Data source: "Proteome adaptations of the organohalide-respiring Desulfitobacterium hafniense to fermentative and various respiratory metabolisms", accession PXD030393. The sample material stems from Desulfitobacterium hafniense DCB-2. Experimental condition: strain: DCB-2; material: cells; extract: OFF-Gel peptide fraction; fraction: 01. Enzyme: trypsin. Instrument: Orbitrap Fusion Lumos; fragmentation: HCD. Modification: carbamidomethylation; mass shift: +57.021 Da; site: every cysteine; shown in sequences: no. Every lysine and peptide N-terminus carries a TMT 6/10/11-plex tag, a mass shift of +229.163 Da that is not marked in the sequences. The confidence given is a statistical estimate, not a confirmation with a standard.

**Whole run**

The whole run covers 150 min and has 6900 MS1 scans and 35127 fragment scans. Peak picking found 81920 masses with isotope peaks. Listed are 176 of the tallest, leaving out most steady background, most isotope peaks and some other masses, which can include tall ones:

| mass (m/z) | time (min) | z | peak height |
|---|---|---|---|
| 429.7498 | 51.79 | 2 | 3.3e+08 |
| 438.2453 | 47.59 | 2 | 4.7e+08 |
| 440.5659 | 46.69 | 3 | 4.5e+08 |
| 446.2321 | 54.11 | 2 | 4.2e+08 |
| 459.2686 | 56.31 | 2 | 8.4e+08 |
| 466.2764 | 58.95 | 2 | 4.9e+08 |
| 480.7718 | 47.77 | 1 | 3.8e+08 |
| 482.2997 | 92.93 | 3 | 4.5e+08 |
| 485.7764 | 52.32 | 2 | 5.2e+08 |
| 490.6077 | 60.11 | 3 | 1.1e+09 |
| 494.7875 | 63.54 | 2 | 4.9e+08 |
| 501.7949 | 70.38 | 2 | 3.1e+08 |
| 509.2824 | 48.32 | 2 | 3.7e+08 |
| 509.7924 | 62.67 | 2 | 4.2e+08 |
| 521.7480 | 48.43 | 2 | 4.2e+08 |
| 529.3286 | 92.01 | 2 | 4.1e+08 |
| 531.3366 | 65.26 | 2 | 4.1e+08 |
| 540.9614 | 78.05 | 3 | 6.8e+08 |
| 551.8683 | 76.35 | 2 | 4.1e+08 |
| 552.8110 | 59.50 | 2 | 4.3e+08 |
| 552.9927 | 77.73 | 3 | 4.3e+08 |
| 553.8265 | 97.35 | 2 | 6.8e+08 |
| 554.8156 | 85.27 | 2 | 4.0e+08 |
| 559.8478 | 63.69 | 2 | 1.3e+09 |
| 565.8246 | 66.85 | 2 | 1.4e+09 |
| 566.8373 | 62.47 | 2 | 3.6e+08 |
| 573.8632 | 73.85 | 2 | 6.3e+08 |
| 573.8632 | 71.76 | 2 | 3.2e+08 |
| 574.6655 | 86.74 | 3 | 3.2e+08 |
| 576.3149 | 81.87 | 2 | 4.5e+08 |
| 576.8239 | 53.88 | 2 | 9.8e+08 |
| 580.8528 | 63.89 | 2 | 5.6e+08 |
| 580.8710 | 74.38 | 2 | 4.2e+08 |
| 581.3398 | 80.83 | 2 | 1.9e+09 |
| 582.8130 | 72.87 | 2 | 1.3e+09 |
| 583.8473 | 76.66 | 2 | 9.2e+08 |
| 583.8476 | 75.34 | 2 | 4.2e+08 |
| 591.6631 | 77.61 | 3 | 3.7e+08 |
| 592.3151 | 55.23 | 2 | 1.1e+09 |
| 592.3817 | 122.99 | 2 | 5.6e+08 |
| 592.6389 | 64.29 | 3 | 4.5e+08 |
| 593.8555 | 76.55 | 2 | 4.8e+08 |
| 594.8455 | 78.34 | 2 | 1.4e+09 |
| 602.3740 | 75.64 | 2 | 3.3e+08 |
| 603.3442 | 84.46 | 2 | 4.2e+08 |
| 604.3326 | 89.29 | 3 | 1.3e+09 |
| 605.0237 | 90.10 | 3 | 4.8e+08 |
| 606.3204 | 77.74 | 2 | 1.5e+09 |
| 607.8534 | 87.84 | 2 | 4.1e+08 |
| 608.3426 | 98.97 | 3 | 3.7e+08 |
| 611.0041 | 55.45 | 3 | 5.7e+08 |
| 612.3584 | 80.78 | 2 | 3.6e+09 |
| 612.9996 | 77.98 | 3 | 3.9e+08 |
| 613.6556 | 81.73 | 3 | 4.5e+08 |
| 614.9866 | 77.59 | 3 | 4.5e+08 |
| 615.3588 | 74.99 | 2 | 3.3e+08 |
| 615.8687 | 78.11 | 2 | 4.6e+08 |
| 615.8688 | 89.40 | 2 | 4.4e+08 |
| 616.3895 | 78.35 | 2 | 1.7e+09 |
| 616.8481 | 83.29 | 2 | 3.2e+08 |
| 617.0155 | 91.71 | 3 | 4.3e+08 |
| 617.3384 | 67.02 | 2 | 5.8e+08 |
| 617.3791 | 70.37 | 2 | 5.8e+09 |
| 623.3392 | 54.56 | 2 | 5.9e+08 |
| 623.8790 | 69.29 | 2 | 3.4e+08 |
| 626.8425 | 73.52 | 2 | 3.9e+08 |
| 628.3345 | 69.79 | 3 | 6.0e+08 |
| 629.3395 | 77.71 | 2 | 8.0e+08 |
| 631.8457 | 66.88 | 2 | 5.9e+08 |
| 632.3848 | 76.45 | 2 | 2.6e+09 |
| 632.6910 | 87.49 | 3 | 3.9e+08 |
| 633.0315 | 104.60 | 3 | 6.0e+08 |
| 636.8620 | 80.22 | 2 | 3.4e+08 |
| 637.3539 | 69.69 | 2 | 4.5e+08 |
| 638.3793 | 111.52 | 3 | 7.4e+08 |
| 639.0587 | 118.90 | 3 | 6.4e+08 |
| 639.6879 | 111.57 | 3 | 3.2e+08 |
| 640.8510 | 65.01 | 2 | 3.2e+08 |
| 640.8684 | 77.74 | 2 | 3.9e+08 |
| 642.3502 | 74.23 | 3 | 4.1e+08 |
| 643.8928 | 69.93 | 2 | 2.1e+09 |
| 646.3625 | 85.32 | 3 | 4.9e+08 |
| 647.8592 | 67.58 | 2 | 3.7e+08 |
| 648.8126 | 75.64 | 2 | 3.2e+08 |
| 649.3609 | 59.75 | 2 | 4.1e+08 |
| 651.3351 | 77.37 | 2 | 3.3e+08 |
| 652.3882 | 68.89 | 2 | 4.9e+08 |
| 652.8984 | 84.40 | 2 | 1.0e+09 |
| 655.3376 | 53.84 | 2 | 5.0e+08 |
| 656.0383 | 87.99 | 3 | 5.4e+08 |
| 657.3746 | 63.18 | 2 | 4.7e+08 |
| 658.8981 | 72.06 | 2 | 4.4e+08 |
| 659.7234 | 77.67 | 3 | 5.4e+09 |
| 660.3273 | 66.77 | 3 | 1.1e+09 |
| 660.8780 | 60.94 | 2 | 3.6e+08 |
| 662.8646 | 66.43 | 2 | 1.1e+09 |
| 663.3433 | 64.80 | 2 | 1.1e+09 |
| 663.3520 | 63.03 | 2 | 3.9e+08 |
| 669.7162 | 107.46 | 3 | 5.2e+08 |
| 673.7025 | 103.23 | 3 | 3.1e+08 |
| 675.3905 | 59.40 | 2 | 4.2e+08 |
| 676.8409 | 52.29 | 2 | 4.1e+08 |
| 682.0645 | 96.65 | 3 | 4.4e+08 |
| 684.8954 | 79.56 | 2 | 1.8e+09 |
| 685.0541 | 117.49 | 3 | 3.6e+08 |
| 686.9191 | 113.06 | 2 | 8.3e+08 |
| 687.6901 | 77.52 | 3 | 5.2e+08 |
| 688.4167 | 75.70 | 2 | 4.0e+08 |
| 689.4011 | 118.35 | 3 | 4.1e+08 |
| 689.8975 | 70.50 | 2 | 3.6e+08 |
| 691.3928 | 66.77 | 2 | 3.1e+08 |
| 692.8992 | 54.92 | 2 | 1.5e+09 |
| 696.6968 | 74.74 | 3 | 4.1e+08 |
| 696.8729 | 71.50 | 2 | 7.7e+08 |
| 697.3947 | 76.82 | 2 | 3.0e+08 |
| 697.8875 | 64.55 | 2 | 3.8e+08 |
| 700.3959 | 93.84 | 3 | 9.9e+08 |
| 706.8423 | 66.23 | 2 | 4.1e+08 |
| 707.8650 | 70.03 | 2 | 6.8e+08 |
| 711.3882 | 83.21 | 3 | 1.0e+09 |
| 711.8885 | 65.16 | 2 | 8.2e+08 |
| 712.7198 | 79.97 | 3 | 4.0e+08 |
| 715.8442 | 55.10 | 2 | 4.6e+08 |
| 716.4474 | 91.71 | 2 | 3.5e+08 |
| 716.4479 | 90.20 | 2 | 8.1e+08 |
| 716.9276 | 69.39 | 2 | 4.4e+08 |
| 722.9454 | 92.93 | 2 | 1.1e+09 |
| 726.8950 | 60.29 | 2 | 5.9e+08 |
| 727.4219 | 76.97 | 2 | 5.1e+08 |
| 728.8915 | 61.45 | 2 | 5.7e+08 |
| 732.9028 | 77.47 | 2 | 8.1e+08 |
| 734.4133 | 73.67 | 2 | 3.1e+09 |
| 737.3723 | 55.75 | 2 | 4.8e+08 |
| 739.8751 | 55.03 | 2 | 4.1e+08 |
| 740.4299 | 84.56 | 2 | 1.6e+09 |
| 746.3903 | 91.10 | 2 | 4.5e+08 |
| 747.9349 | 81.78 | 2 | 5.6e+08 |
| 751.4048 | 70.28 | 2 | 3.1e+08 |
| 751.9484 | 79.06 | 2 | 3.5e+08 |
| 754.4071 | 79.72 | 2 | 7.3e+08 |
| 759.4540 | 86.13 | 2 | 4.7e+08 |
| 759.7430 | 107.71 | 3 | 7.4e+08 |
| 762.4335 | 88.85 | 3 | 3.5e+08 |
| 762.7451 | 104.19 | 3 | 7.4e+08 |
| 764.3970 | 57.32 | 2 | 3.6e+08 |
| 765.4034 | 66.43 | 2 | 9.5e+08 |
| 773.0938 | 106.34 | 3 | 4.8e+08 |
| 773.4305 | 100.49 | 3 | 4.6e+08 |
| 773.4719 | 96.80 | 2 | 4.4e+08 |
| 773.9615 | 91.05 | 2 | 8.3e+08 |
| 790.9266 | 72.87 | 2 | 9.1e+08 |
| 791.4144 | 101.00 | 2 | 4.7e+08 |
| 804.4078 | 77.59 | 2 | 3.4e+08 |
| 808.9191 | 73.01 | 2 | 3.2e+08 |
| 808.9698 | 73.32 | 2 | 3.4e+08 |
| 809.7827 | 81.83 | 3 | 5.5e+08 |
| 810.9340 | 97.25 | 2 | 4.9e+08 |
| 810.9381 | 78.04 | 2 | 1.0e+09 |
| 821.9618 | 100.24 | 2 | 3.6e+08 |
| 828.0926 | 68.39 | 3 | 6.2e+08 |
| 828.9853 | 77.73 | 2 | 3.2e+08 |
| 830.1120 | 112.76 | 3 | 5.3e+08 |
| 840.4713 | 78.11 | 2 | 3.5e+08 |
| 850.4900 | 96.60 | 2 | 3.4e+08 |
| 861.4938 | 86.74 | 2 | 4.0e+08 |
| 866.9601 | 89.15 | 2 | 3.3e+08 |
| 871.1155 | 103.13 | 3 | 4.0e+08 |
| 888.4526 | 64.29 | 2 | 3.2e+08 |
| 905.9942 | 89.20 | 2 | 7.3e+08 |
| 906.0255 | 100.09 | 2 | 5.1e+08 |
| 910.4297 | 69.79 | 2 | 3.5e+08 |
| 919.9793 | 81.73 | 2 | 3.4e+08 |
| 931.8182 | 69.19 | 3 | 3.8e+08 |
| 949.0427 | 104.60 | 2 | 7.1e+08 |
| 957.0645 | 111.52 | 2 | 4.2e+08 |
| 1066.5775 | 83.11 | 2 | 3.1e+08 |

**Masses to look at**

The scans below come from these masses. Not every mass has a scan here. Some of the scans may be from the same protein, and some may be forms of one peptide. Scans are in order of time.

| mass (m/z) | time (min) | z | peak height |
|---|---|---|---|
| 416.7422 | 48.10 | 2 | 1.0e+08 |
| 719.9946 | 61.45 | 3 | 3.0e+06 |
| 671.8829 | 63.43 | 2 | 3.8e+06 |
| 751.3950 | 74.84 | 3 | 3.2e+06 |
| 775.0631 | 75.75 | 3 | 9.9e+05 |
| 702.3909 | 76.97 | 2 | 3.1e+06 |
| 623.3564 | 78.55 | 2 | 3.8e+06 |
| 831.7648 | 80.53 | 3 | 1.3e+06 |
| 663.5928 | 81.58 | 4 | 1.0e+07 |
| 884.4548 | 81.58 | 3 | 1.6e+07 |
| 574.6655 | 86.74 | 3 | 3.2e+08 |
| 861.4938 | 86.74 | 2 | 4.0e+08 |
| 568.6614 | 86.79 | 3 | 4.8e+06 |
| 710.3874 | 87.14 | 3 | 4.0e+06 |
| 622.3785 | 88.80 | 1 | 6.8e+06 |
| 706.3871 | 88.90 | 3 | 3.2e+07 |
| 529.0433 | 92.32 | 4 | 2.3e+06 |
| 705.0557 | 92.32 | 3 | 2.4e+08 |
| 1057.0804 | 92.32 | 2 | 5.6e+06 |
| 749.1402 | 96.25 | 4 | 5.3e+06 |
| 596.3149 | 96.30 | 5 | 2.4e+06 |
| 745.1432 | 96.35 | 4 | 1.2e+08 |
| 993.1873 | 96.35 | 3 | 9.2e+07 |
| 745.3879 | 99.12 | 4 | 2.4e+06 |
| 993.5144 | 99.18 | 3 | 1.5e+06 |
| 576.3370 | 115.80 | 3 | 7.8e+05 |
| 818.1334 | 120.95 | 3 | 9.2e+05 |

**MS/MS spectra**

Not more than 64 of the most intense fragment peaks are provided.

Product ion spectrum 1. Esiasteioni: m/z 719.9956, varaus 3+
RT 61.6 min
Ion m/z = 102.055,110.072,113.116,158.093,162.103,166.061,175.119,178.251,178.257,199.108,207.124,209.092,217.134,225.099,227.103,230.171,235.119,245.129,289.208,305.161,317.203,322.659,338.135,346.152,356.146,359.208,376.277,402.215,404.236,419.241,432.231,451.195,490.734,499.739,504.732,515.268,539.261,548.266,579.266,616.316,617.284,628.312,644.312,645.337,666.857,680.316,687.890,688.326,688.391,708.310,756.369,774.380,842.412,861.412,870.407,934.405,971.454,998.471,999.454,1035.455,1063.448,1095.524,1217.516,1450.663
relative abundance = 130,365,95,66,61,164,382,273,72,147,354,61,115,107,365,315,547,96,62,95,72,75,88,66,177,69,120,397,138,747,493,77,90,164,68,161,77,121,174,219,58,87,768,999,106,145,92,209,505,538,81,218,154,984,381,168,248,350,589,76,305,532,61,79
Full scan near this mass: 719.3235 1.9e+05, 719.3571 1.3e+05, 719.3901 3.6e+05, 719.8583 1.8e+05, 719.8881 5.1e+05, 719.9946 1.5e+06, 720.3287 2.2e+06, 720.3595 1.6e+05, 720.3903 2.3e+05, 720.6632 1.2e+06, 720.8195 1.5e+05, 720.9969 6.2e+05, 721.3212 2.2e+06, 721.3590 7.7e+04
Matches: {"SDM(+15.99)EPEEPHSEPEPFR": "confident"}
Identified fragments:
645.337: y5
861.412: y7
644.312: b4-CH4SO
419.241: y3
999.454: b7-CH4SO
235.119: internal PH
708.310: b4
1095.524: y9
432.231: b2
402.215: y3-NH3
175.119: y1
870.407: b6-CH4SO
110.072: imm. H
227.103: internal EP
207.124: internal PH-CO
998.471: y8
230.171: intact tag
1063.448: b7
774.380: y6
356.146: internal EPE
579.266: b3
934.405: b6
499.739: y8²⁺
515.268: b3-CH4SO
199.108: internal EP-CO
680.316: a4
404.236: a2
102.055: imm. E
548.266: y9²⁺
217.134: internal PF-CO
225.099: internal HS
245.129: internal PF
305.161: y2-NH3
490.734: y8-H2O²⁺
338.135: internal EPE-H2O
628.312: y5-NH3
756.369: y6-H2O
1450.663: y12
451.195: internal EPHS
539.261: y9-H2O²⁺
1035.455: a7
317.203: b1
158.093: y1-NH3
289.208: a1
209.092: internal EP-H2O

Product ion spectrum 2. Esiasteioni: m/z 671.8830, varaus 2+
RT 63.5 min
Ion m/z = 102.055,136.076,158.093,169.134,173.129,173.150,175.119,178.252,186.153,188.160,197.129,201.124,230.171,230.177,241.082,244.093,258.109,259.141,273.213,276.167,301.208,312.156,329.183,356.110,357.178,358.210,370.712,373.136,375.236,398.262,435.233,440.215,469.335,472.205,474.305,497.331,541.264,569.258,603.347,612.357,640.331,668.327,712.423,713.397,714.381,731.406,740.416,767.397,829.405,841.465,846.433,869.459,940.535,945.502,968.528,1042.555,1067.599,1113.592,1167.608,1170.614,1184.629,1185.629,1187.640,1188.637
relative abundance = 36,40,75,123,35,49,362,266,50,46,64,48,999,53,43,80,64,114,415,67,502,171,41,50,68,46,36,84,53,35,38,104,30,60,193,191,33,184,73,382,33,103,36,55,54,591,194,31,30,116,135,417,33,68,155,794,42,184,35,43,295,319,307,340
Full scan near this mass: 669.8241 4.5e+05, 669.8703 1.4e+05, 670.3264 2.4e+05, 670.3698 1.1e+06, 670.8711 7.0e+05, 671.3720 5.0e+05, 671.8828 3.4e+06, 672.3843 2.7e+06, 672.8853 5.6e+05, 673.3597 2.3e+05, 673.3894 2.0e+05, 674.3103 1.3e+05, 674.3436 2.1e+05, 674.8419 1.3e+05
Matches: {"APVDQEVVTR": "confident"}
Identified fragments:
230.171: intact tag
1042.555: y9
731.406: y6
301.208: b1
869.459: b6
273.213: a1
612.357: b4
175.119: y1
740.416: b5
474.305: y4
497.331: b3
569.258: internal PVDQE
312.156: internal PVD
968.528: b7
846.433: y7
169.134: internal PV-CO
841.465: a6
259.141: y2-NH3
440.215: internal PVDQ
668.327: internal PVDQEV
373.136: internal DQE
244.093: internal DQ
158.093: y1-NH3
603.347: y5
945.502: y8
357.178: internal QEV
276.167: y2
258.109: internal QE
197.129: internal PV
472.205: internal VDQE
713.397: y6-H2O
714.381: y6-NH3
375.236: y3
201.124: internal VT
358.210: y3-NH3
1067.599: b8
102.055: imm. E
712.423: a5
173.129: internal VT-CO
398.262: b2
940.535: a7
469.335: a3
829.405: y7-NH3

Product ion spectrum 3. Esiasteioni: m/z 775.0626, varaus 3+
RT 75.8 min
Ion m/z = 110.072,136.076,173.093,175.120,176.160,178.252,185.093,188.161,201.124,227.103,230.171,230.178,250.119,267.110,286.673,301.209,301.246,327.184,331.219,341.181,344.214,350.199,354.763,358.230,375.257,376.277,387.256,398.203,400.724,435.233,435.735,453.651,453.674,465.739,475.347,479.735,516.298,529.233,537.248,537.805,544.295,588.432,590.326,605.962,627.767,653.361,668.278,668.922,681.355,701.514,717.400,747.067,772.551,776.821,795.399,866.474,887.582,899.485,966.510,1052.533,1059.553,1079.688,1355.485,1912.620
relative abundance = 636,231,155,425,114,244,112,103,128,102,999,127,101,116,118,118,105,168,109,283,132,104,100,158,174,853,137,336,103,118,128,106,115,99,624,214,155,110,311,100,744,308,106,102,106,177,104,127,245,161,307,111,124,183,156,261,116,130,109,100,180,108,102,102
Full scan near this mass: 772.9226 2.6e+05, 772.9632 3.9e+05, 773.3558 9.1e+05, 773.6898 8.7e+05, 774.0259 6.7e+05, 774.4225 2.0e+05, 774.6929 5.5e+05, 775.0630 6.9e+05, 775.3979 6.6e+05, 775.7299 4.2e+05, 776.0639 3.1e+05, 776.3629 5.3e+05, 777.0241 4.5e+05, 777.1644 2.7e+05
Matches: {"NAEHNYDM(+15.99)DTDALIVK": "confident"}
Identified fragments:
230.171: intact tag
376.277: y1
544.295: b3
110.072: imm. H
475.347: y2
398.203: b5²⁺
537.248: b7²⁺
588.432: y3
341.181: b4²⁺
681.355: b4
136.076: imm. Y
479.735: b6²⁺
653.361: a4
701.514: y4
795.399: b5
516.298: a3
387.256: a2
344.214: b1
772.551: y5
887.582: y6
267.110: internal EH
668.278: b9²⁺

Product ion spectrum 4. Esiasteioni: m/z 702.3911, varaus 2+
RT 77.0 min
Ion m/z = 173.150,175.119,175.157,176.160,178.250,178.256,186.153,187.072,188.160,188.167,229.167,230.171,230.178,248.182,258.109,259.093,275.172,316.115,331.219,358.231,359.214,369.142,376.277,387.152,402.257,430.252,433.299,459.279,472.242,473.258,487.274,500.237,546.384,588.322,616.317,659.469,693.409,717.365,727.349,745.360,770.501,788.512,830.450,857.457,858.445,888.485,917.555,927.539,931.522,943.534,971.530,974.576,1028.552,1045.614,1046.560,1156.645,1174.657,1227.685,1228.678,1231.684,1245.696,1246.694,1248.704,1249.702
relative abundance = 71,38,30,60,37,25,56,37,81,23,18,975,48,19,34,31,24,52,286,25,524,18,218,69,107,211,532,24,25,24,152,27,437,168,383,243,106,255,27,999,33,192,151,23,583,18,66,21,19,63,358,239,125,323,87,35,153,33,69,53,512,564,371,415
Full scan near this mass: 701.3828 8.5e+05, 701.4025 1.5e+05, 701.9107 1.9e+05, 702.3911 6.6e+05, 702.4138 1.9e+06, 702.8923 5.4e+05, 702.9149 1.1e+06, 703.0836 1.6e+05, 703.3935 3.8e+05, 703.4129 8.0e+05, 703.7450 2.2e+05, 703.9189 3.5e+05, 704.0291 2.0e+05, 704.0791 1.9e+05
Matches: no reliable match
A peptide near this m/z would explain some peaks: EAGEEILGK, 2+, precursor 702.41. Ions: y1 376.277, b2 430.252, y2 433.299, b3 487.274, y3 546.384, b4 616.317, y4 659.469, b5 745.360, y5 788.512, b6 858.445, y6 917.555, b7 971.530, y7 974.576, b8 1028.552, y8 1045.614

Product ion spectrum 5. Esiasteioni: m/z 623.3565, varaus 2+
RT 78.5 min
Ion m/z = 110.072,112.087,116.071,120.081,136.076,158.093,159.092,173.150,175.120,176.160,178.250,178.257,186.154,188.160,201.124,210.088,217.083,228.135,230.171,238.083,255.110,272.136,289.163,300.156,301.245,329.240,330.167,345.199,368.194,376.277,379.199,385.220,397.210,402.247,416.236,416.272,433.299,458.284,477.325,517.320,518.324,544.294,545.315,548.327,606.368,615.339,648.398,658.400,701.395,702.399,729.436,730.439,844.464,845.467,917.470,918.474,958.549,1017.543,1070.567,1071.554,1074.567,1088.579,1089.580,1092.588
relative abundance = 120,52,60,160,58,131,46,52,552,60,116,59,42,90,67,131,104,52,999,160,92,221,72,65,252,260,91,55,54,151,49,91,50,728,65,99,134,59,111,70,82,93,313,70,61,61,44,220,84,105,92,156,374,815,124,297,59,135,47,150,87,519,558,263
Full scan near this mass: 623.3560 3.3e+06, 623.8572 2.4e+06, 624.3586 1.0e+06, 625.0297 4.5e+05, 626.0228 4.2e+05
Matches: {"VSELADLNR": "confident"}
Identified fragments:
230.171: intact tag
402.247: y3
175.120: y1
844.464: b6
545.315: b3
329.240: b1
301.245: a1
272.136: y2-NH3
658.400: b4
158.093: y1-NH3
917.470: y8
416.272: b2
729.436: b5
330.167: internal SEL
385.220: y3-NH3
701.395: y6
289.163: y2
517.320: a3
300.156: internal LAD
112.087: imm. R-NH3

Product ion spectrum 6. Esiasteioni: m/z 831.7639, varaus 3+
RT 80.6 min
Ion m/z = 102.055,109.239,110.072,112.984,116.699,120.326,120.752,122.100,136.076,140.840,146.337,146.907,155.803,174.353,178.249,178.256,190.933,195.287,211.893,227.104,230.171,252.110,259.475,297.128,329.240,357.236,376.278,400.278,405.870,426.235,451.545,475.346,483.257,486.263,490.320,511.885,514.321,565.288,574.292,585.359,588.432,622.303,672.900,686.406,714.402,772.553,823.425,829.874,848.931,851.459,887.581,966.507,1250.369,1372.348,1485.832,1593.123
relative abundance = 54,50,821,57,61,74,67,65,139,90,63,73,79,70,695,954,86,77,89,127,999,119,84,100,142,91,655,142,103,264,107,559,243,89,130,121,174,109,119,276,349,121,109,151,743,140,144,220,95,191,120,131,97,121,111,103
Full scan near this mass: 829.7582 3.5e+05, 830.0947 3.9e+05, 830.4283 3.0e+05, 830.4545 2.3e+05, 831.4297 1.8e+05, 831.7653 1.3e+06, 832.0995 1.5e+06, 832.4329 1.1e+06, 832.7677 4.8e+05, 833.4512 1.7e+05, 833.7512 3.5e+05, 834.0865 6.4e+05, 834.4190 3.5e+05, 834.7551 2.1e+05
Compared with scan 3, this peptide measures about 170.10 Da heavier. The peaks in common include that scan's y1, y2, y3, y5 and y6. Moved by the same mass, divided by the ion's charge: scan 3's b1 to 514.321 (b3 here), b3 to 714.402 (b5 here), b4 to 851.459 (b6 here), b4²⁺ to 426.235 (b6²⁺ here), b5²⁺ to 483.257 (b7²⁺ here).
Matches: {"VANAEHNYDM(+15.99)DTDALIVK": "confident"}
Identified fragments:
230.171: intact tag
110.072: imm. H
714.402: b5
376.278: y1
475.346: y2
588.432: y3
585.359: b4
426.235: b6²⁺
483.257: b7²⁺
851.459: b6
514.321: b3
686.406: a5
400.278: b2
329.240: b1
772.553: y5
136.076: imm. Y
622.303: b9²⁺
887.581: y6
252.110: internal HN
102.055: imm. E

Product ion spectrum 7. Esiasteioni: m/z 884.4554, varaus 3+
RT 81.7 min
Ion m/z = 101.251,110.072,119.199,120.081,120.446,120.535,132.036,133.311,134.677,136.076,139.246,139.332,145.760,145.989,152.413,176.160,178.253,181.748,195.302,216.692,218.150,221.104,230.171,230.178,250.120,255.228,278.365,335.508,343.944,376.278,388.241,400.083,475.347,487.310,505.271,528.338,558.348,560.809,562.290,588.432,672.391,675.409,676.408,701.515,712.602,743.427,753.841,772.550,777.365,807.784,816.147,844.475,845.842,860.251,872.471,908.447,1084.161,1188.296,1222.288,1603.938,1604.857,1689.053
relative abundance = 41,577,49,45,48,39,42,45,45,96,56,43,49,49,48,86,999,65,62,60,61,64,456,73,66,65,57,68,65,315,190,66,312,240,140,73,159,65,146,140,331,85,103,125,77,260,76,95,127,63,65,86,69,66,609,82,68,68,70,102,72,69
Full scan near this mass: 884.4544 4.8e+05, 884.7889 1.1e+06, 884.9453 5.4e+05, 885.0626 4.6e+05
Compared with scan 6, the neutral mass is about 158.07 Da heavier. Shared peaks include that scan's y1, y2, y3 and y5. Shifted by that mass: scan 6's b1 to 487.310 (b3 here), b2 to 558.348 (b4 here), b3 to 672.391 (b5 here), b4 to 743.427 (b6 here), b5 to 872.471 (b7 here).
Matches: {"SAVANAEHNYDM(+15.99)DTDALIVK": "confident"}
Identified fragments:
872.471: b7
110.072: imm. H
230.171: intact tag
672.391: b5
376.278: y1
475.347: y2
743.427: b6
487.310: b3
388.241: b2
558.348: b4
562.290: b9²⁺
505.271: b8²⁺
588.432: y3
701.515: y4
136.076: imm. Y
772.550: y5
844.475: a7

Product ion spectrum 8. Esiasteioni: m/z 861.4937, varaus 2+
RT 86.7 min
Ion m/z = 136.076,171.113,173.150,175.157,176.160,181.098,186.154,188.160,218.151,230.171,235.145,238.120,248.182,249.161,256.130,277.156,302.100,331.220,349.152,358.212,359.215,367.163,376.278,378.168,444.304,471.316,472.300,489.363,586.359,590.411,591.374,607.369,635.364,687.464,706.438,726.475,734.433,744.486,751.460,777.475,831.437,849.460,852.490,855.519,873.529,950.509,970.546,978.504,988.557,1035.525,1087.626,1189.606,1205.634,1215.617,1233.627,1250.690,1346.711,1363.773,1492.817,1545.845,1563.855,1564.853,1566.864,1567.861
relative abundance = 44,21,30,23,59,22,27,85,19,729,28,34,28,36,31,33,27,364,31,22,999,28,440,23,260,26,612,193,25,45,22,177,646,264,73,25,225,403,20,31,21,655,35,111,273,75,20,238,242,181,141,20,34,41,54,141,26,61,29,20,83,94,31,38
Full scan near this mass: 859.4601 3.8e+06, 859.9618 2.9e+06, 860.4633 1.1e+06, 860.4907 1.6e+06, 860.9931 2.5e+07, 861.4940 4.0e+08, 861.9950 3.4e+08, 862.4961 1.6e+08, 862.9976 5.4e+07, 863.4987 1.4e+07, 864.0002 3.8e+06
Matches: {"EIYVDEGPTLK": "confident"}
Identified fragments:
359.215: b1
230.171: intact tag
849.460: b5
635.364: b3
472.300: b2
376.278: y1
744.486: y5
331.220: a1
873.529: y6
687.464: y4
444.304: a2
988.557: y7
978.504: b6
734.433: b4
489.363: y2
1035.525: b7
607.369: a3
1250.690: y9
1087.626: y8
855.519: y6-H2O
950.509: a6
706.438: a4
1363.773: y10
1233.627: b9
590.411: y3
136.076: imm. Y
1215.617: b9-H2O
249.161: internal IY-CO
852.490: prec-H2O²⁺
238.120: internal GPT-H2O
1205.634: a9
277.156: internal IY
256.130: internal GPT
302.100: internal DEG
1346.711: b10
726.475: y5-H2O
378.168: internal YVD
970.546: y7-H2O

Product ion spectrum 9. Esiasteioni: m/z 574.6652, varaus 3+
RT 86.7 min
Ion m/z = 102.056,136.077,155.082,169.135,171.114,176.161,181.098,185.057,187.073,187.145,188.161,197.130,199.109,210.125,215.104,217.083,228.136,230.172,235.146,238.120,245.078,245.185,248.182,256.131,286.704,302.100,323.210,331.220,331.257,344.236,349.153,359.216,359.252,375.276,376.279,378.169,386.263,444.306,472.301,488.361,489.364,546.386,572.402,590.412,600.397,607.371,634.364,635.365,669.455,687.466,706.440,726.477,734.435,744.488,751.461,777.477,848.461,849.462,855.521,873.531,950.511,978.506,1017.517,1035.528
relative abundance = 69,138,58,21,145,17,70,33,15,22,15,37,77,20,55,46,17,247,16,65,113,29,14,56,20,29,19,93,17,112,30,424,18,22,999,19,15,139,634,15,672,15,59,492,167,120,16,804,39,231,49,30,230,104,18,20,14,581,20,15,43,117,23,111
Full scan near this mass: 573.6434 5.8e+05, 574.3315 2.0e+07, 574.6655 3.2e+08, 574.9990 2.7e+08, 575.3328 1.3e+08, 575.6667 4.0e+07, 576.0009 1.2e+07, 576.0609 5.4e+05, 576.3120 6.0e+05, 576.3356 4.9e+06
Same neutral mass as scan 8, in a different charge state and at about the same time. Shared peaks include scan 8's b6, b7, y1, y2, y3, y4, y5 and y6.
Matches: {"EIYVDEGPTLK": "confident"}
Identified fragments:
376.279: y1
635.365: b3
489.364: y2
472.301: b2
849.462: b5
590.412: y3
359.216: b1
230.172: intact tag
687.466: y4
734.435: b4
171.114: internal PT-CO
444.306: a2
136.077: imm. Y
607.371: a3
978.506: b6
245.078: internal DE
344.236: y4²⁺
1035.528: b7
744.488: y5
331.220: a1
199.109: internal PT
181.098: internal PT-H2O
102.056: imm. E
238.120: internal GPT-H2O
572.402: y3-H2O
155.082: internal GP
256.131: internal GPT
215.104: internal VD
706.440: a4
217.083: internal DE-CO
950.511: a6
669.455: y4-H2O
726.477: y5-H2O
302.100: internal DEG
245.185: y2²⁺
1017.517: b7-H2O
286.704: y3-H2O²⁺
855.521: y6-H2O
378.169: internal YVD
359.252: y1-NH3
873.531: y6
187.073: internal EG

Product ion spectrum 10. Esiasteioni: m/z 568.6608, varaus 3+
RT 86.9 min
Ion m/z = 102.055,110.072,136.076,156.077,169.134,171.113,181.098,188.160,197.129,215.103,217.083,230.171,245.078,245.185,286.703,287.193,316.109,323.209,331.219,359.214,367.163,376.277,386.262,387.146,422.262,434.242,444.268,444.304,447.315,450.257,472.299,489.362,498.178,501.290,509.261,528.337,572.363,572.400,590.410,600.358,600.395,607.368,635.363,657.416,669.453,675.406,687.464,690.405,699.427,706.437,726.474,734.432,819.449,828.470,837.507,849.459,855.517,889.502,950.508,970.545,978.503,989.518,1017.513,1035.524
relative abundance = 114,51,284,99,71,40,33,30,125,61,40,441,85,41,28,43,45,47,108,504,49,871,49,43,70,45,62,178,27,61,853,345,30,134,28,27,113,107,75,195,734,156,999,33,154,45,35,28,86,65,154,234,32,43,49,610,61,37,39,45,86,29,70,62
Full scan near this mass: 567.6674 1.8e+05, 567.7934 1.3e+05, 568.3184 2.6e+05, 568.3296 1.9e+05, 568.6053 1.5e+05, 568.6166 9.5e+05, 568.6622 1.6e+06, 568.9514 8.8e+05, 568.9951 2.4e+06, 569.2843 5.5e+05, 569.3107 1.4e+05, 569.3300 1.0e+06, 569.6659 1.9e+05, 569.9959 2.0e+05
Against scan 8, the neutral mass is about 18.01 Da lighter. Recurring here: that scan's b2, b3, b4, b5, b6, b7, y1 and y2. Shifted by that mass: that scan's y3 to 572.400, y4 to 669.453, y5 to 726.474, y6 to 855.517, y7 to 970.545.
Matches: {"EIYVDEGPT(-18.01)LK": "likely"}
Identified fragments:
635.363: b3
376.277: y1
472.299: b2
849.459: b5
359.214: b1
230.171: intact tag
489.362: y2
136.076: imm. Y
734.432: b4
444.304: a2
607.368: a3
669.453: y4
726.474: y5
197.129: internal T(-18.01)L
102.055: imm. E
331.219: a1
572.400: y3
978.503: b6
245.078: internal DE
169.134: internal T(-18.01)L-CO
1017.513: b7-H2O
706.437: a4
1035.524: b7
855.517: y6
215.103: internal VD
837.507: y6-H2O
367.163: internal EGPT(-18.01)
970.545: y7
245.185: y2²⁺
217.083: internal DE-CO
950.508: a6
181.098: internal PT(-18.01)
286.703: y3²⁺

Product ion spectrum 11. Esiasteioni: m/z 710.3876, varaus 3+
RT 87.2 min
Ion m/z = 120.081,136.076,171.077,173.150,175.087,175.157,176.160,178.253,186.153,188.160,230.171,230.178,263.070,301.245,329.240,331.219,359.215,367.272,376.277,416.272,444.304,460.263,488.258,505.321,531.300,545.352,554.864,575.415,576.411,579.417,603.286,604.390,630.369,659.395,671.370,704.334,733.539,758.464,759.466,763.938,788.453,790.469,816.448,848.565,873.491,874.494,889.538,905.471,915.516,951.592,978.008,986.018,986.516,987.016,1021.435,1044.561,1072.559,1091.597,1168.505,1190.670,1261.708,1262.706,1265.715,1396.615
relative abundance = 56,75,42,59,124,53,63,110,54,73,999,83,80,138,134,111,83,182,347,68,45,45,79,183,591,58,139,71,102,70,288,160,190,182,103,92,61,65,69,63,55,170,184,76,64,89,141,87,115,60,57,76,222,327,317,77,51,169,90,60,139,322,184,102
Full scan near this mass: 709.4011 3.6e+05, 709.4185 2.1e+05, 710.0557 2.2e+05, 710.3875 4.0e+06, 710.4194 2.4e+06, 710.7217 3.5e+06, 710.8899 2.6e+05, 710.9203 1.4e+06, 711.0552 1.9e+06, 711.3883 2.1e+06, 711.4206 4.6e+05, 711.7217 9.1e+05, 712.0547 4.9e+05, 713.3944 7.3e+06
Matches: {"EEDTW(+15.99)DFIDKK": "likely"}
Identified fragments:
230.171: intact tag
376.277: y1
1021.435: b6
603.286: b3
367.272: y2²⁺
554.864: y5²⁺
331.219: a1
1396.615: b9
704.334: b4
1168.505: b7
359.215: b1
488.258: b2
848.565: y3
416.272: y3-NH3²⁺
763.938: y8²⁺
733.539: y2
120.081: imm. F
460.263: a2

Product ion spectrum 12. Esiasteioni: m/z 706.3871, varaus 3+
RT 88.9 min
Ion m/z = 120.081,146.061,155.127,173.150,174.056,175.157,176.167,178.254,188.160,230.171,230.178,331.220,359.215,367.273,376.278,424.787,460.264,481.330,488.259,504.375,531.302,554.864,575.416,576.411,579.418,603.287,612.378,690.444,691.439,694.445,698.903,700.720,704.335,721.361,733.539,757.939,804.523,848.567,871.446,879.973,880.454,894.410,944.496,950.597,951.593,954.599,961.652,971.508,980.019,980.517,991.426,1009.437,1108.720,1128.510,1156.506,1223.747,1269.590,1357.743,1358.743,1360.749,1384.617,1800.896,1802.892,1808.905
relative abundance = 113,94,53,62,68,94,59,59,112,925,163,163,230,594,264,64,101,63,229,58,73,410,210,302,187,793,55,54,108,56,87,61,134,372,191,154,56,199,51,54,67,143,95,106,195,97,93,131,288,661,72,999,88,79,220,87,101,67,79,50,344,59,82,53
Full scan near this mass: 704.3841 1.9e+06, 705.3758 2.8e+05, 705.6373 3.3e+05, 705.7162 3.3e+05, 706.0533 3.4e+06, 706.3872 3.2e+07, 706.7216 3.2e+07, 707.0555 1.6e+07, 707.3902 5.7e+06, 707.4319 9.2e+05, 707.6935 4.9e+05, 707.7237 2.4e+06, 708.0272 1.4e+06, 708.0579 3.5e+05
Matches: {"EEDTW(+3.99)DFIDKK": "probable"}
Identified fragments:
1009.437: b6
230.171: intact tag
603.287: b3
367.273: y2²⁺
554.864: y5²⁺
1384.617: b9
376.278: y1
359.215: b1
488.259: b2
1156.506: b7
848.567: y3
733.539: y2
331.220: a1
757.939: y8²⁺
894.410: b5
704.335: b4
120.081: imm. F
1269.590: b8
460.264: a2
961.652: y4
1108.720: y5
698.903: y7-NH3²⁺
1223.747: y6
1128.510: a7
991.426: b6-H2O
424.787: y3²⁺
481.330: y4²⁺
700.720: prec-NH3³⁺
612.378: y6²⁺
879.973: y10²⁺
871.446: b10²⁺

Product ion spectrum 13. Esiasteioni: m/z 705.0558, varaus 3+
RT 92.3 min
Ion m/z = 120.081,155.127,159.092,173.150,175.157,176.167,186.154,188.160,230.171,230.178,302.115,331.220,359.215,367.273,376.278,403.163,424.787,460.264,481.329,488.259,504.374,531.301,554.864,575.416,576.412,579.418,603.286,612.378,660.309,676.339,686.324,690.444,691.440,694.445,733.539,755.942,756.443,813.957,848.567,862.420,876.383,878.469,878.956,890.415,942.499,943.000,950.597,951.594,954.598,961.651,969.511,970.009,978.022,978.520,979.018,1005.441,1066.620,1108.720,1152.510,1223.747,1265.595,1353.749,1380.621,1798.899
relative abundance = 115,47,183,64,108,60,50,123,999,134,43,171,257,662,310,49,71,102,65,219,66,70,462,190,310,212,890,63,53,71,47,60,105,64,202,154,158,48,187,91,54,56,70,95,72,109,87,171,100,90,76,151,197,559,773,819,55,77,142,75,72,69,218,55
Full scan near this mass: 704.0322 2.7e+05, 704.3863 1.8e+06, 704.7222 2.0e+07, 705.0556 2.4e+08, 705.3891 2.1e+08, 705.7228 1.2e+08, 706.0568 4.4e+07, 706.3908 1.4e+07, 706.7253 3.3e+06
Against scan 12, this peptide measures about 3.99 Da lighter. The peaks in common include scan 12's y3, y3²⁺, y4, y4²⁺, y5, y5²⁺, y6 and y6²⁺. Moved by the same mass: scan 12's b5 to 890.415, b6 to 1005.441, b7 to 1152.510, b8 to 1265.595, b9 to 1380.621.
Matches: {"EEDTWDFIDKK": "confident"}
Identified fragments:
230.171: intact tag
603.286: b3
1005.441: b6
367.273: y2²⁺
554.864: y5²⁺
376.278: y1
359.215: b1
488.259: b2
1380.621: b9
733.539: y2
848.567: y3
159.092: imm. W
331.220: a1
756.443: y8²⁺ M+1
755.942: y8²⁺
1152.510: b7
120.081: imm. F
460.264: a2
890.415: b5
862.420: a5
961.651: y4
1108.720: y5
1223.747: y6
1265.595: b8
424.787: y3²⁺
481.329: y4²⁺
612.378: y6²⁺
403.163: internal DTW
686.324: b4-H2O
302.115: internal WD

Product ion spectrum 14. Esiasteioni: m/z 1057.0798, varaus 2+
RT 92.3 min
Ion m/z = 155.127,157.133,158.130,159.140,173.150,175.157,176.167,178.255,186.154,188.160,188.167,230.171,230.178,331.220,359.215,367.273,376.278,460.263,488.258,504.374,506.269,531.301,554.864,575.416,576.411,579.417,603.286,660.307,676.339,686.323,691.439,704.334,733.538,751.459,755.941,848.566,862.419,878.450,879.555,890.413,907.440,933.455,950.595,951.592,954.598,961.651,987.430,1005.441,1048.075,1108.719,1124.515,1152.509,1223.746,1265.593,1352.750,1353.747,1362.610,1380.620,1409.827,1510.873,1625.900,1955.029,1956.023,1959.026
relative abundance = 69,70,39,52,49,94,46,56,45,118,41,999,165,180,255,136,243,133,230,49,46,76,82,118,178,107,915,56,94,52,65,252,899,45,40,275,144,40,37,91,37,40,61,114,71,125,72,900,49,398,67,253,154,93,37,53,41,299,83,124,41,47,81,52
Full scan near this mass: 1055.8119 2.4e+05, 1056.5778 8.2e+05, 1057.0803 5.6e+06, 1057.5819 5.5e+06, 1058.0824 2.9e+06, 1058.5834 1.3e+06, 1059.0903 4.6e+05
The same neutral mass as scan 13, at another charge and at about the same time. Recurring here: scan 13's y1, y2, y3, y4, y5, y5²⁺, y6 and y8²⁺.
Matches: {"EEDTWDFIDKK": "confident"}
Identified fragments:
230.171: intact tag
603.286: b3
1005.441: b6
733.538: y2
1108.719: y5
1380.620: b9
848.566: y3
359.215: b1
1152.509: b7
704.334: b4
376.278: y1
488.258: b2
331.220: a1
1223.746: y6
862.419: a5
460.263: a2
961.651: y4
1510.873: y8
676.339: a4
1265.593: b8
890.413: b5
1409.827: y7
554.864: y5²⁺
987.430: b6-H2O
1124.515: a7
686.323: b4-H2O
1048.075: prec-H2O²⁺
1362.610: b9-H2O
1625.900: y9
755.941: y8²⁺

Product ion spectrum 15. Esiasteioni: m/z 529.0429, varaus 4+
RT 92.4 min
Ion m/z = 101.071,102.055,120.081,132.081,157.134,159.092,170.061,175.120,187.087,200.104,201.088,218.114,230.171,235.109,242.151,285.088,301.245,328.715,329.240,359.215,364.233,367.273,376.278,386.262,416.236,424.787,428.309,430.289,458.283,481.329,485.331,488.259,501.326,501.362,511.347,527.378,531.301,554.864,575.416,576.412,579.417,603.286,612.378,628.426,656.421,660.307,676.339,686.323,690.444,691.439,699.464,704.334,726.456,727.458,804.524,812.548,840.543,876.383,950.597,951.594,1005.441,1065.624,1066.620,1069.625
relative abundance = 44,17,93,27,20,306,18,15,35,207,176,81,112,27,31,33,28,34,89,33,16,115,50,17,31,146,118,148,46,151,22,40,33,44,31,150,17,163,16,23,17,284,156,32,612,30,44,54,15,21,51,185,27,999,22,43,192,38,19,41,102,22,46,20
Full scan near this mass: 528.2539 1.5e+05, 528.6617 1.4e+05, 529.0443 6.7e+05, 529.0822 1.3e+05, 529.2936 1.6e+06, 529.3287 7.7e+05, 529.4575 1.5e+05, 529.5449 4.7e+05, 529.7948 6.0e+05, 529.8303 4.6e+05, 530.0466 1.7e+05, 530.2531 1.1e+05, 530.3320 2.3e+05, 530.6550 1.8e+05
Same neutral mass as scan 14, at another charge and at about the same time. Recurring here: that scan's b1, b2, b3, b4, b6, y1 and y5²⁺.
Matches: {"EEDTWDFIDKK": "confident"}
Identified fragments:
159.092: imm. W
603.286: b3
704.334: b4
554.864: y5²⁺
612.378: y6²⁺
481.329: y4²⁺
424.787: y3²⁺
367.273: y2²⁺
230.171: intact tag
1005.441: b6
120.081: imm. F
686.323: b4-H2O
376.278: y1
676.339: a4
488.259: b2
359.215: b1
102.055: imm. E
Probably co-isolated: VVVEAIQA, 2+, precursor 529.33. Ions: y2 218.114, b2 428.309, b3 527.378, b4 656.421, b5 727.458, b6 840.543

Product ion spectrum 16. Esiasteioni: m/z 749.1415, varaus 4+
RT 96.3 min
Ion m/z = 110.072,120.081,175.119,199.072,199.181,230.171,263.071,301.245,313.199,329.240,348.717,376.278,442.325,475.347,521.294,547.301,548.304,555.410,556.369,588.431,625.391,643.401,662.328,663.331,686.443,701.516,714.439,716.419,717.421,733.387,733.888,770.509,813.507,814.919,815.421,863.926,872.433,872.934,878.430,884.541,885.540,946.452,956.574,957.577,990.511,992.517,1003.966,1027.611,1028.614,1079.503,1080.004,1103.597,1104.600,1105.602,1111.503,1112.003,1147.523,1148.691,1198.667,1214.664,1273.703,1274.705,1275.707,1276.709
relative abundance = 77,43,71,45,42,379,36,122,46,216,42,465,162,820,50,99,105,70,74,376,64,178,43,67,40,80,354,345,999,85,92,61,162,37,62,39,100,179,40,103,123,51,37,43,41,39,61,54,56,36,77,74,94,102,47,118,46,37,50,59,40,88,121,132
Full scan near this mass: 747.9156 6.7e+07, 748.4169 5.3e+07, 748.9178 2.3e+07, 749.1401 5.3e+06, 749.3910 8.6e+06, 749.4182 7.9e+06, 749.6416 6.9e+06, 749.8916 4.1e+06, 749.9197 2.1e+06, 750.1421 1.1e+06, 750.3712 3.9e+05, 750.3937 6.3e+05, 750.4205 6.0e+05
Compared with scan 7, the neutral mass is about 342.19 Da heavier. Shared peaks include scan 7's y1, y2, y3 and y4. Shifted by that mass, divided by the ion's charge: scan 7's b9²⁺ to 733.387 (b12²⁺ here).
Matches: {"VLNSAVANAEH(+15.99)NYDM(+15.99)DTDALIVK": "likely"}
Identified fragments:
475.347: y2
376.278: y1
230.171: intact tag
588.431: y3
714.439: b5
329.240: b1
872.934: b14²⁺ M+1
643.401: b4
442.325: b2
813.507: b6
301.245: a1
1112.003: b18²⁺ M+1
884.541: b7
872.433: b14²⁺
733.888: b12²⁺ M+1
733.387: b12²⁺
701.516: y4
110.072: imm. H
556.369: b3
625.391: b4-H2O
815.421: b13²⁺ M+1
1198.667: b10
1111.503: b18²⁺
686.443: a5
863.926: b14-NH3²⁺
814.919: b13²⁺
263.071: internal DM(+15.99)

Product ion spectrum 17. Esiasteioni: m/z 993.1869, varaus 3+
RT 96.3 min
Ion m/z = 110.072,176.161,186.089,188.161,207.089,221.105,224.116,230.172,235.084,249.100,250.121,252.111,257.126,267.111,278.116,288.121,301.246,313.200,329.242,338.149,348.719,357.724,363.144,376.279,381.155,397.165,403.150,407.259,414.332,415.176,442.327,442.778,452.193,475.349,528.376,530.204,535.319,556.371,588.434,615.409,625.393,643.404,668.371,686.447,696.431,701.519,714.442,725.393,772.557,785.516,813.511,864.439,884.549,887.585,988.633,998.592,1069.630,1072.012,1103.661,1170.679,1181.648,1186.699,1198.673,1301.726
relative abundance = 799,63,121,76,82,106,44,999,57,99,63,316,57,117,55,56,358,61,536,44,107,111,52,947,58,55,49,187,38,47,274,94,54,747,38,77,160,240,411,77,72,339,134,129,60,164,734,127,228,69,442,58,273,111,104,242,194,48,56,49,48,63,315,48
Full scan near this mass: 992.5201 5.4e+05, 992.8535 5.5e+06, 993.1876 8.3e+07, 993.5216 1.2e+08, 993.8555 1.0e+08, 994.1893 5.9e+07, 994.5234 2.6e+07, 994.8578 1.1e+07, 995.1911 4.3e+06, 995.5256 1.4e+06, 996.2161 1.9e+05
Against scan 7, the neutral mass is about 326.19 Da heavier. Recurring here: that scan's y1, y2, y3, y4 and y5. Shifted by that mass: that scan's b2 to 714.442 (b5 here), b3 to 813.511 (b6 here), b4 to 884.549 (b7 here), b5 to 998.592 (b8 here), b6 to 1069.630 (b9 here).
Matches: {"VLNSAVANAEHNYDM(+15.99)DTDALIVK": "confident"}
Identified fragments:
230.172: intact tag
376.279: y1
110.072: imm. H
475.349: y2
714.442: b5
329.242: b1
813.511: b6
588.434: y3
301.246: a1
643.404: b4
252.111: internal HN
1198.673: b10
442.327: b2
884.549: b7
998.592: b8
556.371: b3
772.557: y5
1069.630: b9
701.519: y4
668.371: b11²⁺
686.447: a5
725.393: b12²⁺
186.089: internal AN
267.111: internal EH
887.585: y6
988.633: y7
249.100: internal EH-H2O
530.204: internal HNYD
615.409: a4
625.393: b4-H2O
785.516: a6
250.121: internal NY-CO
1186.699: y9-CH4SO
696.431: b5-H2O
864.439: b14²⁺
381.155: internal EHN
257.126: internal ANA
1103.661: y8
288.121: internal TDA
278.116: internal NY
452.193: internal NAEH
363.144: internal EHN-H2O
1170.679: a10
403.150: internal DTDA
1301.726: y10-CH4SO
1181.648: b10-NH3
415.176: internal HNY
338.149: internal AEH
224.116: internal HN-CO
414.332: a2
528.376: a3

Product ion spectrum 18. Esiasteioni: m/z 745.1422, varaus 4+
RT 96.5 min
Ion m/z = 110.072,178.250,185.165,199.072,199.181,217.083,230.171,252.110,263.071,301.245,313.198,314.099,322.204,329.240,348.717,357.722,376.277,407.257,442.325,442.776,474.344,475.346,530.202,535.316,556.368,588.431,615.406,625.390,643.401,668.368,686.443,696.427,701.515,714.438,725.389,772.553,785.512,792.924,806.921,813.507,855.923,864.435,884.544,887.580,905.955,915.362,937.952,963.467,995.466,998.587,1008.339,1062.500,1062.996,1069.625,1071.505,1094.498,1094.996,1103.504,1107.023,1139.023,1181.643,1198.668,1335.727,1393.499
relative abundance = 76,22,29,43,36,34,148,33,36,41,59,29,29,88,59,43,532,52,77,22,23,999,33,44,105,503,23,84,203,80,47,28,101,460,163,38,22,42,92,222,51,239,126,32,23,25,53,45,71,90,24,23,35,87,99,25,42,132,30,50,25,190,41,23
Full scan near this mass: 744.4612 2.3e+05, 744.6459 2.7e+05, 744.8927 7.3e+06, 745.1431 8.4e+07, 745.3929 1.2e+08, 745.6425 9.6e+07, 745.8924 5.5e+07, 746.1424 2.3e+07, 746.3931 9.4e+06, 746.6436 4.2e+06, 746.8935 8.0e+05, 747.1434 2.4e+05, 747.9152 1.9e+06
The same neutral mass as scan 17, in a different charge state and at about the same time. Recurring here: that scan's b12²⁺, b14²⁺, y1, y2, y3, y4, y5 and y6.
Matches: {"VLNSAVANAEHNYDM(+15.99)DTDALIVK": "confident"}
Identified fragments:
475.346: y2
376.277: y1
588.431: y3
714.438: b5
864.435: b14²⁺
813.507: b6
643.401: b4
1198.668: b10
725.389: b12²⁺
230.171: intact tag
1103.504: b18²⁺
884.544: b7
556.368: b3
701.515: y4
806.921: b13²⁺
998.587: b8
329.240: b1
1069.625: b9
625.390: b4-H2O
668.368: b11²⁺
442.325: b2
110.072: imm. H
995.466: b16²⁺
937.952: b15²⁺
855.923: b14-NH3²⁺
1139.023: b19²⁺
686.443: a5
199.072: internal DT-H2O
1094.996: b18-NH3²⁺
1335.727: b11
301.245: a1
772.553: y5
263.071: internal DM(+15.99)
217.083: internal DT
530.202: internal HNYD
252.110: internal HN
887.580: y6
696.427: b5-H2O
1094.498: b18-H2O²⁺
1181.643: b10-NH3
615.406: a4
785.512: a6

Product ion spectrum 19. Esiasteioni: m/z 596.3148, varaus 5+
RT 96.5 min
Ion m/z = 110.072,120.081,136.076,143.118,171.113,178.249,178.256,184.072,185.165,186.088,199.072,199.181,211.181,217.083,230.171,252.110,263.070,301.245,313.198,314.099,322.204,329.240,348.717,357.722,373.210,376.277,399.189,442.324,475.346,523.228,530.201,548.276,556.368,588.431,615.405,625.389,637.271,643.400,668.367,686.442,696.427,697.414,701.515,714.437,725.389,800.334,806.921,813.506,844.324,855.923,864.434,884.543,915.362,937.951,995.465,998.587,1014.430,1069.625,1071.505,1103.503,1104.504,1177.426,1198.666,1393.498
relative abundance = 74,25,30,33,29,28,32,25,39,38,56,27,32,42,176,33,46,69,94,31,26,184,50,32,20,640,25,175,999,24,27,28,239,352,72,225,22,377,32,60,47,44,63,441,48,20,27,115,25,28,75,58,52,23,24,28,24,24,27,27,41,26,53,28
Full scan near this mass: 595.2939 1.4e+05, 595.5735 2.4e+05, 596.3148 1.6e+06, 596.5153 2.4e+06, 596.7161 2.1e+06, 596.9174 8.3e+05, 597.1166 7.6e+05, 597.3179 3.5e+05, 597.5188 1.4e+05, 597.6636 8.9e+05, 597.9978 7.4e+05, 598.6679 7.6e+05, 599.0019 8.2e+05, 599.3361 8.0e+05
Same neutral mass as scan 17, in a different charge state and at about the same time. The peaks in common include scan 17's b10, b11²⁺, b12²⁺, b14²⁺, y1, y2, y3 and y4.
Matches: {"VLNSAVANAEHNYDM(+15.99)DTDALIVK": "confident"}
Identified fragments:
475.346: y2
376.277: y1
714.437: b5
643.400: b4
588.431: y3
556.368: b3
625.389: b4-H2O
329.240: b1
230.171: intact tag
442.324: b2
813.506: b6
864.434: b14²⁺
110.072: imm. H
615.405: a4
301.245: a1
701.515: y4
686.442: a5
884.543: b7
199.072: internal DT-H2O
1198.666: b10
725.389: b12²⁺
696.427: b5-H2O
263.070: internal DM(+15.99)
697.414: b5-NH3
217.083: internal DT
186.088: internal AN
252.110: internal HN
143.118: internal AV-CO
668.367: b11²⁺
136.076: imm. Y
171.113: internal AV
998.587: b8
855.923: b14-NH3²⁺
1103.503: b18²⁺
530.201: internal HNYD
806.921: b13²⁺
1069.625: b9
995.465: b16²⁺
937.951: b15²⁺

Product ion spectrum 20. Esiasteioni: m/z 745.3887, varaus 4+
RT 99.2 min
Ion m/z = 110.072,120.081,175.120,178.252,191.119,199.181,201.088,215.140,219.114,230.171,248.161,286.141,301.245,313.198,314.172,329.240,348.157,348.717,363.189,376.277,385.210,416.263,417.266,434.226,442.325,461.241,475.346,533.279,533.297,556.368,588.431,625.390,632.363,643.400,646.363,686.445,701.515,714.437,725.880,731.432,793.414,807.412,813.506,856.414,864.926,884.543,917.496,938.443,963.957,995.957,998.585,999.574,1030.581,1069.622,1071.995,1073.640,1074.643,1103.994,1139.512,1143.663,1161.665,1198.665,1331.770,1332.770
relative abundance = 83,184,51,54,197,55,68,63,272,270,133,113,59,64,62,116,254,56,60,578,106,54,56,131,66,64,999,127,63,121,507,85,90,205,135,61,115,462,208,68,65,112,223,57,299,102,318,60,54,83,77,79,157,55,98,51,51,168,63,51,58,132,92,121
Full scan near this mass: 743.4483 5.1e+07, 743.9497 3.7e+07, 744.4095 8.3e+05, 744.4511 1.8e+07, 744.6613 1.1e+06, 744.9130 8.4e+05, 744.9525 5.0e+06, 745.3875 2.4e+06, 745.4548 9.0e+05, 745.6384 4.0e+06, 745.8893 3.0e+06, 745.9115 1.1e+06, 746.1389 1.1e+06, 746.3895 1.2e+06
Compared with scan 18, this peptide measures about 0.99 Da heavier. Shared peaks include scan 18's b7, b8, b9, b10, y1, y2, y3 and y4. Moved by the same mass, divided by the ion's charge: that scan's b12²⁺ to 725.880, b13²⁺ to 807.412, b14²⁺ to 864.926, b15²⁺ to 938.443, b16²⁺ to 995.957.
Matches: {"VLNSAVANAEHN(+0.98)YDM(+15.99)DTDALIVK": "probable"}
Identified fragments:
475.346: y2
376.277: y1
588.431: y3
714.437: b5
864.926: b14²⁺
230.171: intact tag
813.506: b6
725.880: b12²⁺
643.400: b4
1103.994: b18²⁺
1198.665: b10
556.368: b3
329.240: b1
701.515: y4
807.412: b13²⁺
884.543: b7
625.390: b4-H2O
995.957: b16²⁺
110.072: imm. H
998.585: b8
201.088: internal AE
442.325: b2
1139.512: b19²⁺
686.445: a5
938.443: b15²⁺
301.245: a1
856.414: b14-NH3²⁺
1069.622: b9

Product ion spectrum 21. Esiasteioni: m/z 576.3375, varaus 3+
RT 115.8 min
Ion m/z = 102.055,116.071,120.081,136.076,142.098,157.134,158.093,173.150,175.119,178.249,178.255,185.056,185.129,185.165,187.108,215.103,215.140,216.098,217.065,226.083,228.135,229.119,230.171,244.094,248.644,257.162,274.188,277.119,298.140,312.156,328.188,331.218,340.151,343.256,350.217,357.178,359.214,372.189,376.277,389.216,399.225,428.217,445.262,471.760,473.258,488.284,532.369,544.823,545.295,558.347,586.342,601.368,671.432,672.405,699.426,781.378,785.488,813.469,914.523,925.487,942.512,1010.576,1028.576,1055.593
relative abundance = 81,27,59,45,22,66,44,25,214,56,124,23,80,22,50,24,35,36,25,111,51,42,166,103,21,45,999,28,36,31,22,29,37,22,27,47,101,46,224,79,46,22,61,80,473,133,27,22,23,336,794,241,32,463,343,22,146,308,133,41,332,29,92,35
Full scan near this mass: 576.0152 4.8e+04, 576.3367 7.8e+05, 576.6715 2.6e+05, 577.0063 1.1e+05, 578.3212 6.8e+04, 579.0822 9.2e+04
Matches: {"ENILNELALVDVR": "confident"}
Identified fragments:
274.188: y2
586.342: b3
473.258: b2
672.405: y6
699.426: b4
558.347: a3
942.512: b6
813.469: b5
601.368: y5
175.119: y1
230.171: intact tag
785.488: y7
488.284: y4
914.523: a6
226.083: internal NE-H2O
244.094: internal NE
359.214: b1
1028.576: y9
102.055: imm. E
185.129: internal LA
389.216: y3
157.134: internal LA-CO
445.262: a2
228.135: internal NI
187.108: internal VD-CO
357.178: internal LNE
399.225: internal ALVD
372.189: y3-NH3
257.162: y2-NH3
158.093: y1-NH3
925.487: b6-NH3
216.098: internal NE-CO
1055.593: b7
671.432: a4
331.218: a1
215.103: internal VD
428.217: internal NELA
328.188: internal LVD

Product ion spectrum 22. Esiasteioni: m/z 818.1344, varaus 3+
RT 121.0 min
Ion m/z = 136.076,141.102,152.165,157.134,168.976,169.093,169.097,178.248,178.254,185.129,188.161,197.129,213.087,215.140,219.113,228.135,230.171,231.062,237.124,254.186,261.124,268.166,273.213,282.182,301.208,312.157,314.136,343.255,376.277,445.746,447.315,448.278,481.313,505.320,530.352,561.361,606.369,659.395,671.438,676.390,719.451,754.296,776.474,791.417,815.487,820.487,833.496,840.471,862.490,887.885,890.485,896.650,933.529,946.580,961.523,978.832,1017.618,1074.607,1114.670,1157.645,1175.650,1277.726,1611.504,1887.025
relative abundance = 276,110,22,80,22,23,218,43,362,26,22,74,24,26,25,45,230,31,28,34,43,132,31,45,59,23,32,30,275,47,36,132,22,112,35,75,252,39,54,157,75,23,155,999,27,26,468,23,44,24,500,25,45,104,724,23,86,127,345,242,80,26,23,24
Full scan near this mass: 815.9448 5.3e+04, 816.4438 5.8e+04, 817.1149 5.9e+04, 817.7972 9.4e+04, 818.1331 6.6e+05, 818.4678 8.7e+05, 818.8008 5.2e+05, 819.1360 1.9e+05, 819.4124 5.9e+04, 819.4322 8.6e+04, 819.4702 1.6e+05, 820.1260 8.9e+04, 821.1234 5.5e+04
Matches: {"AFLN(+0.98)DVAITYPAIGGLTEK": "confident"}
Identified fragments:
791.417: b5
961.523: b7
890.485: b6
833.496: y6
1114.670: y9
136.076: imm. Y
376.277: y1
606.369: y3
1157.645: b9-H2O
230.171: intact tag
169.097: internal PA
676.390: b4
776.474: y5
448.278: b2
1074.607: b8
505.320: y2
141.102: internal PA-CO
946.580: y7
1017.618: y8
157.134: internal AI-CO
1175.650: b9
719.451: y4
561.361: b3
197.129: internal IT-H2O
301.208: b1
228.135: internal IGG
282.182: internal PAI
933.529: a7
862.490: a6
261.124: internal YP
231.062: internal N(+0.98)D
273.213: a1
815.487: y6-H2O
215.140: internal IT
1277.726: y10
185.129: internal AI

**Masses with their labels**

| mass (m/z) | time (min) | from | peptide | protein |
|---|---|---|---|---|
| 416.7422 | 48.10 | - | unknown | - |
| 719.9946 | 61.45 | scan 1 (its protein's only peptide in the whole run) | SDM(+15.99)EPEEPHSEPEPFR | RsbT co-antagonist protein RsbRD N-terminal domain-containing protein (B8G0Q4) (rests on one peptide) |
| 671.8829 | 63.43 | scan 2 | APVDQEVVTR | Baseplate J family protein (B8FZ55) |
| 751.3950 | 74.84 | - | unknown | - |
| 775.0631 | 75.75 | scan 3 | NAEHNYDM(+15.99)DTDALIVK | rplV |
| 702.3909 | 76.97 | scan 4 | unknown | - |
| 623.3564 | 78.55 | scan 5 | VSELADLNR | xerC |
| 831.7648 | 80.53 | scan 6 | VANAEHNYDM(+15.99)DTDALIVK | rplV |
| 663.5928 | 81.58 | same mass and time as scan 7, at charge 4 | SAVANAEHNYDM(+15.99)DTDALIVK | rplV |
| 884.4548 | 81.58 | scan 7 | SAVANAEHNYDM(+15.99)DTDALIVK | rplV |
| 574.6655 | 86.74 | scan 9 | EIYVDEGPTLK | rplV |
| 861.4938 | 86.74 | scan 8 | EIYVDEGPTLK | rplV |
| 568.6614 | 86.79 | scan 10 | EIYVDEGPT(-18.01)LK (uncertain) | rplV, if the peptide is right |
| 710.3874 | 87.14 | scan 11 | EEDTW(+15.99)DFIDKK (uncertain) | L-lactate permease (B8G2Q9), if the peptide is right |
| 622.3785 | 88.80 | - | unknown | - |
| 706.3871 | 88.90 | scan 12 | EEDTW(+3.99)DFIDKK | L-lactate permease (B8G2Q9) |
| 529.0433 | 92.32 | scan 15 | EEDTWDFIDKK | L-lactate permease (B8G2Q9) |
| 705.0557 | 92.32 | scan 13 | EEDTWDFIDKK | L-lactate permease (B8G2Q9) |
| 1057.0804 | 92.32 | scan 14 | EEDTWDFIDKK | L-lactate permease (B8G2Q9) |
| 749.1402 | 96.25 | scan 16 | VLNSAVANAEH(+15.99)NYDM(+15.99)DTDALIVK (uncertain) | rplV, if the peptide is right |
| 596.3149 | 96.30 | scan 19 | VLNSAVANAEHNYDM(+15.99)DTDALIVK | rplV |
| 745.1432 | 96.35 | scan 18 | VLNSAVANAEHNYDM(+15.99)DTDALIVK | rplV |
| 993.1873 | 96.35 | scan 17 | VLNSAVANAEHNYDM(+15.99)DTDALIVK | rplV |
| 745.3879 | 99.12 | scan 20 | VLNSAVANAEHN(+0.98)YDM(+15.99)DTDALIVK | rplV |
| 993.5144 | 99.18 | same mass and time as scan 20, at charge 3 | VLNSAVANAEHN(+0.98)YDM(+15.99)DTDALIVK | rplV |
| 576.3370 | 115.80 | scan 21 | ENILNELALVDVR | Baseplate J family protein (B8FZ55) |
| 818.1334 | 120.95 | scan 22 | AFLN(+0.98)DVAITYPAIGGLTEK | L-lactate permease (B8G2Q9) |

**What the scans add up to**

- Scans 2 and 21: 2 peptides of Baseplate J family protein (Dhaf_4812, B8FZ55). These scans cover residues 12-24 and 227-236 of its 346 residues.
- Scans 3, 6, 7, 8, 9, 17, 18, 19 and 20: 5 peptides of Large ribosomal subunit protein uL22 (rplV, B8G1X1). These scans cover residues 51-84 of its 114 residues. Scans 10 and 16 may belong here too.
- Scans 12, 13, 14, 15 and 22: 2 peptides of L-lactate permease (Dhaf_3391, B8G2Q9). These scans cover residues 303-313 and 361-379 of its 623 residues. Scan 11 may belong here too.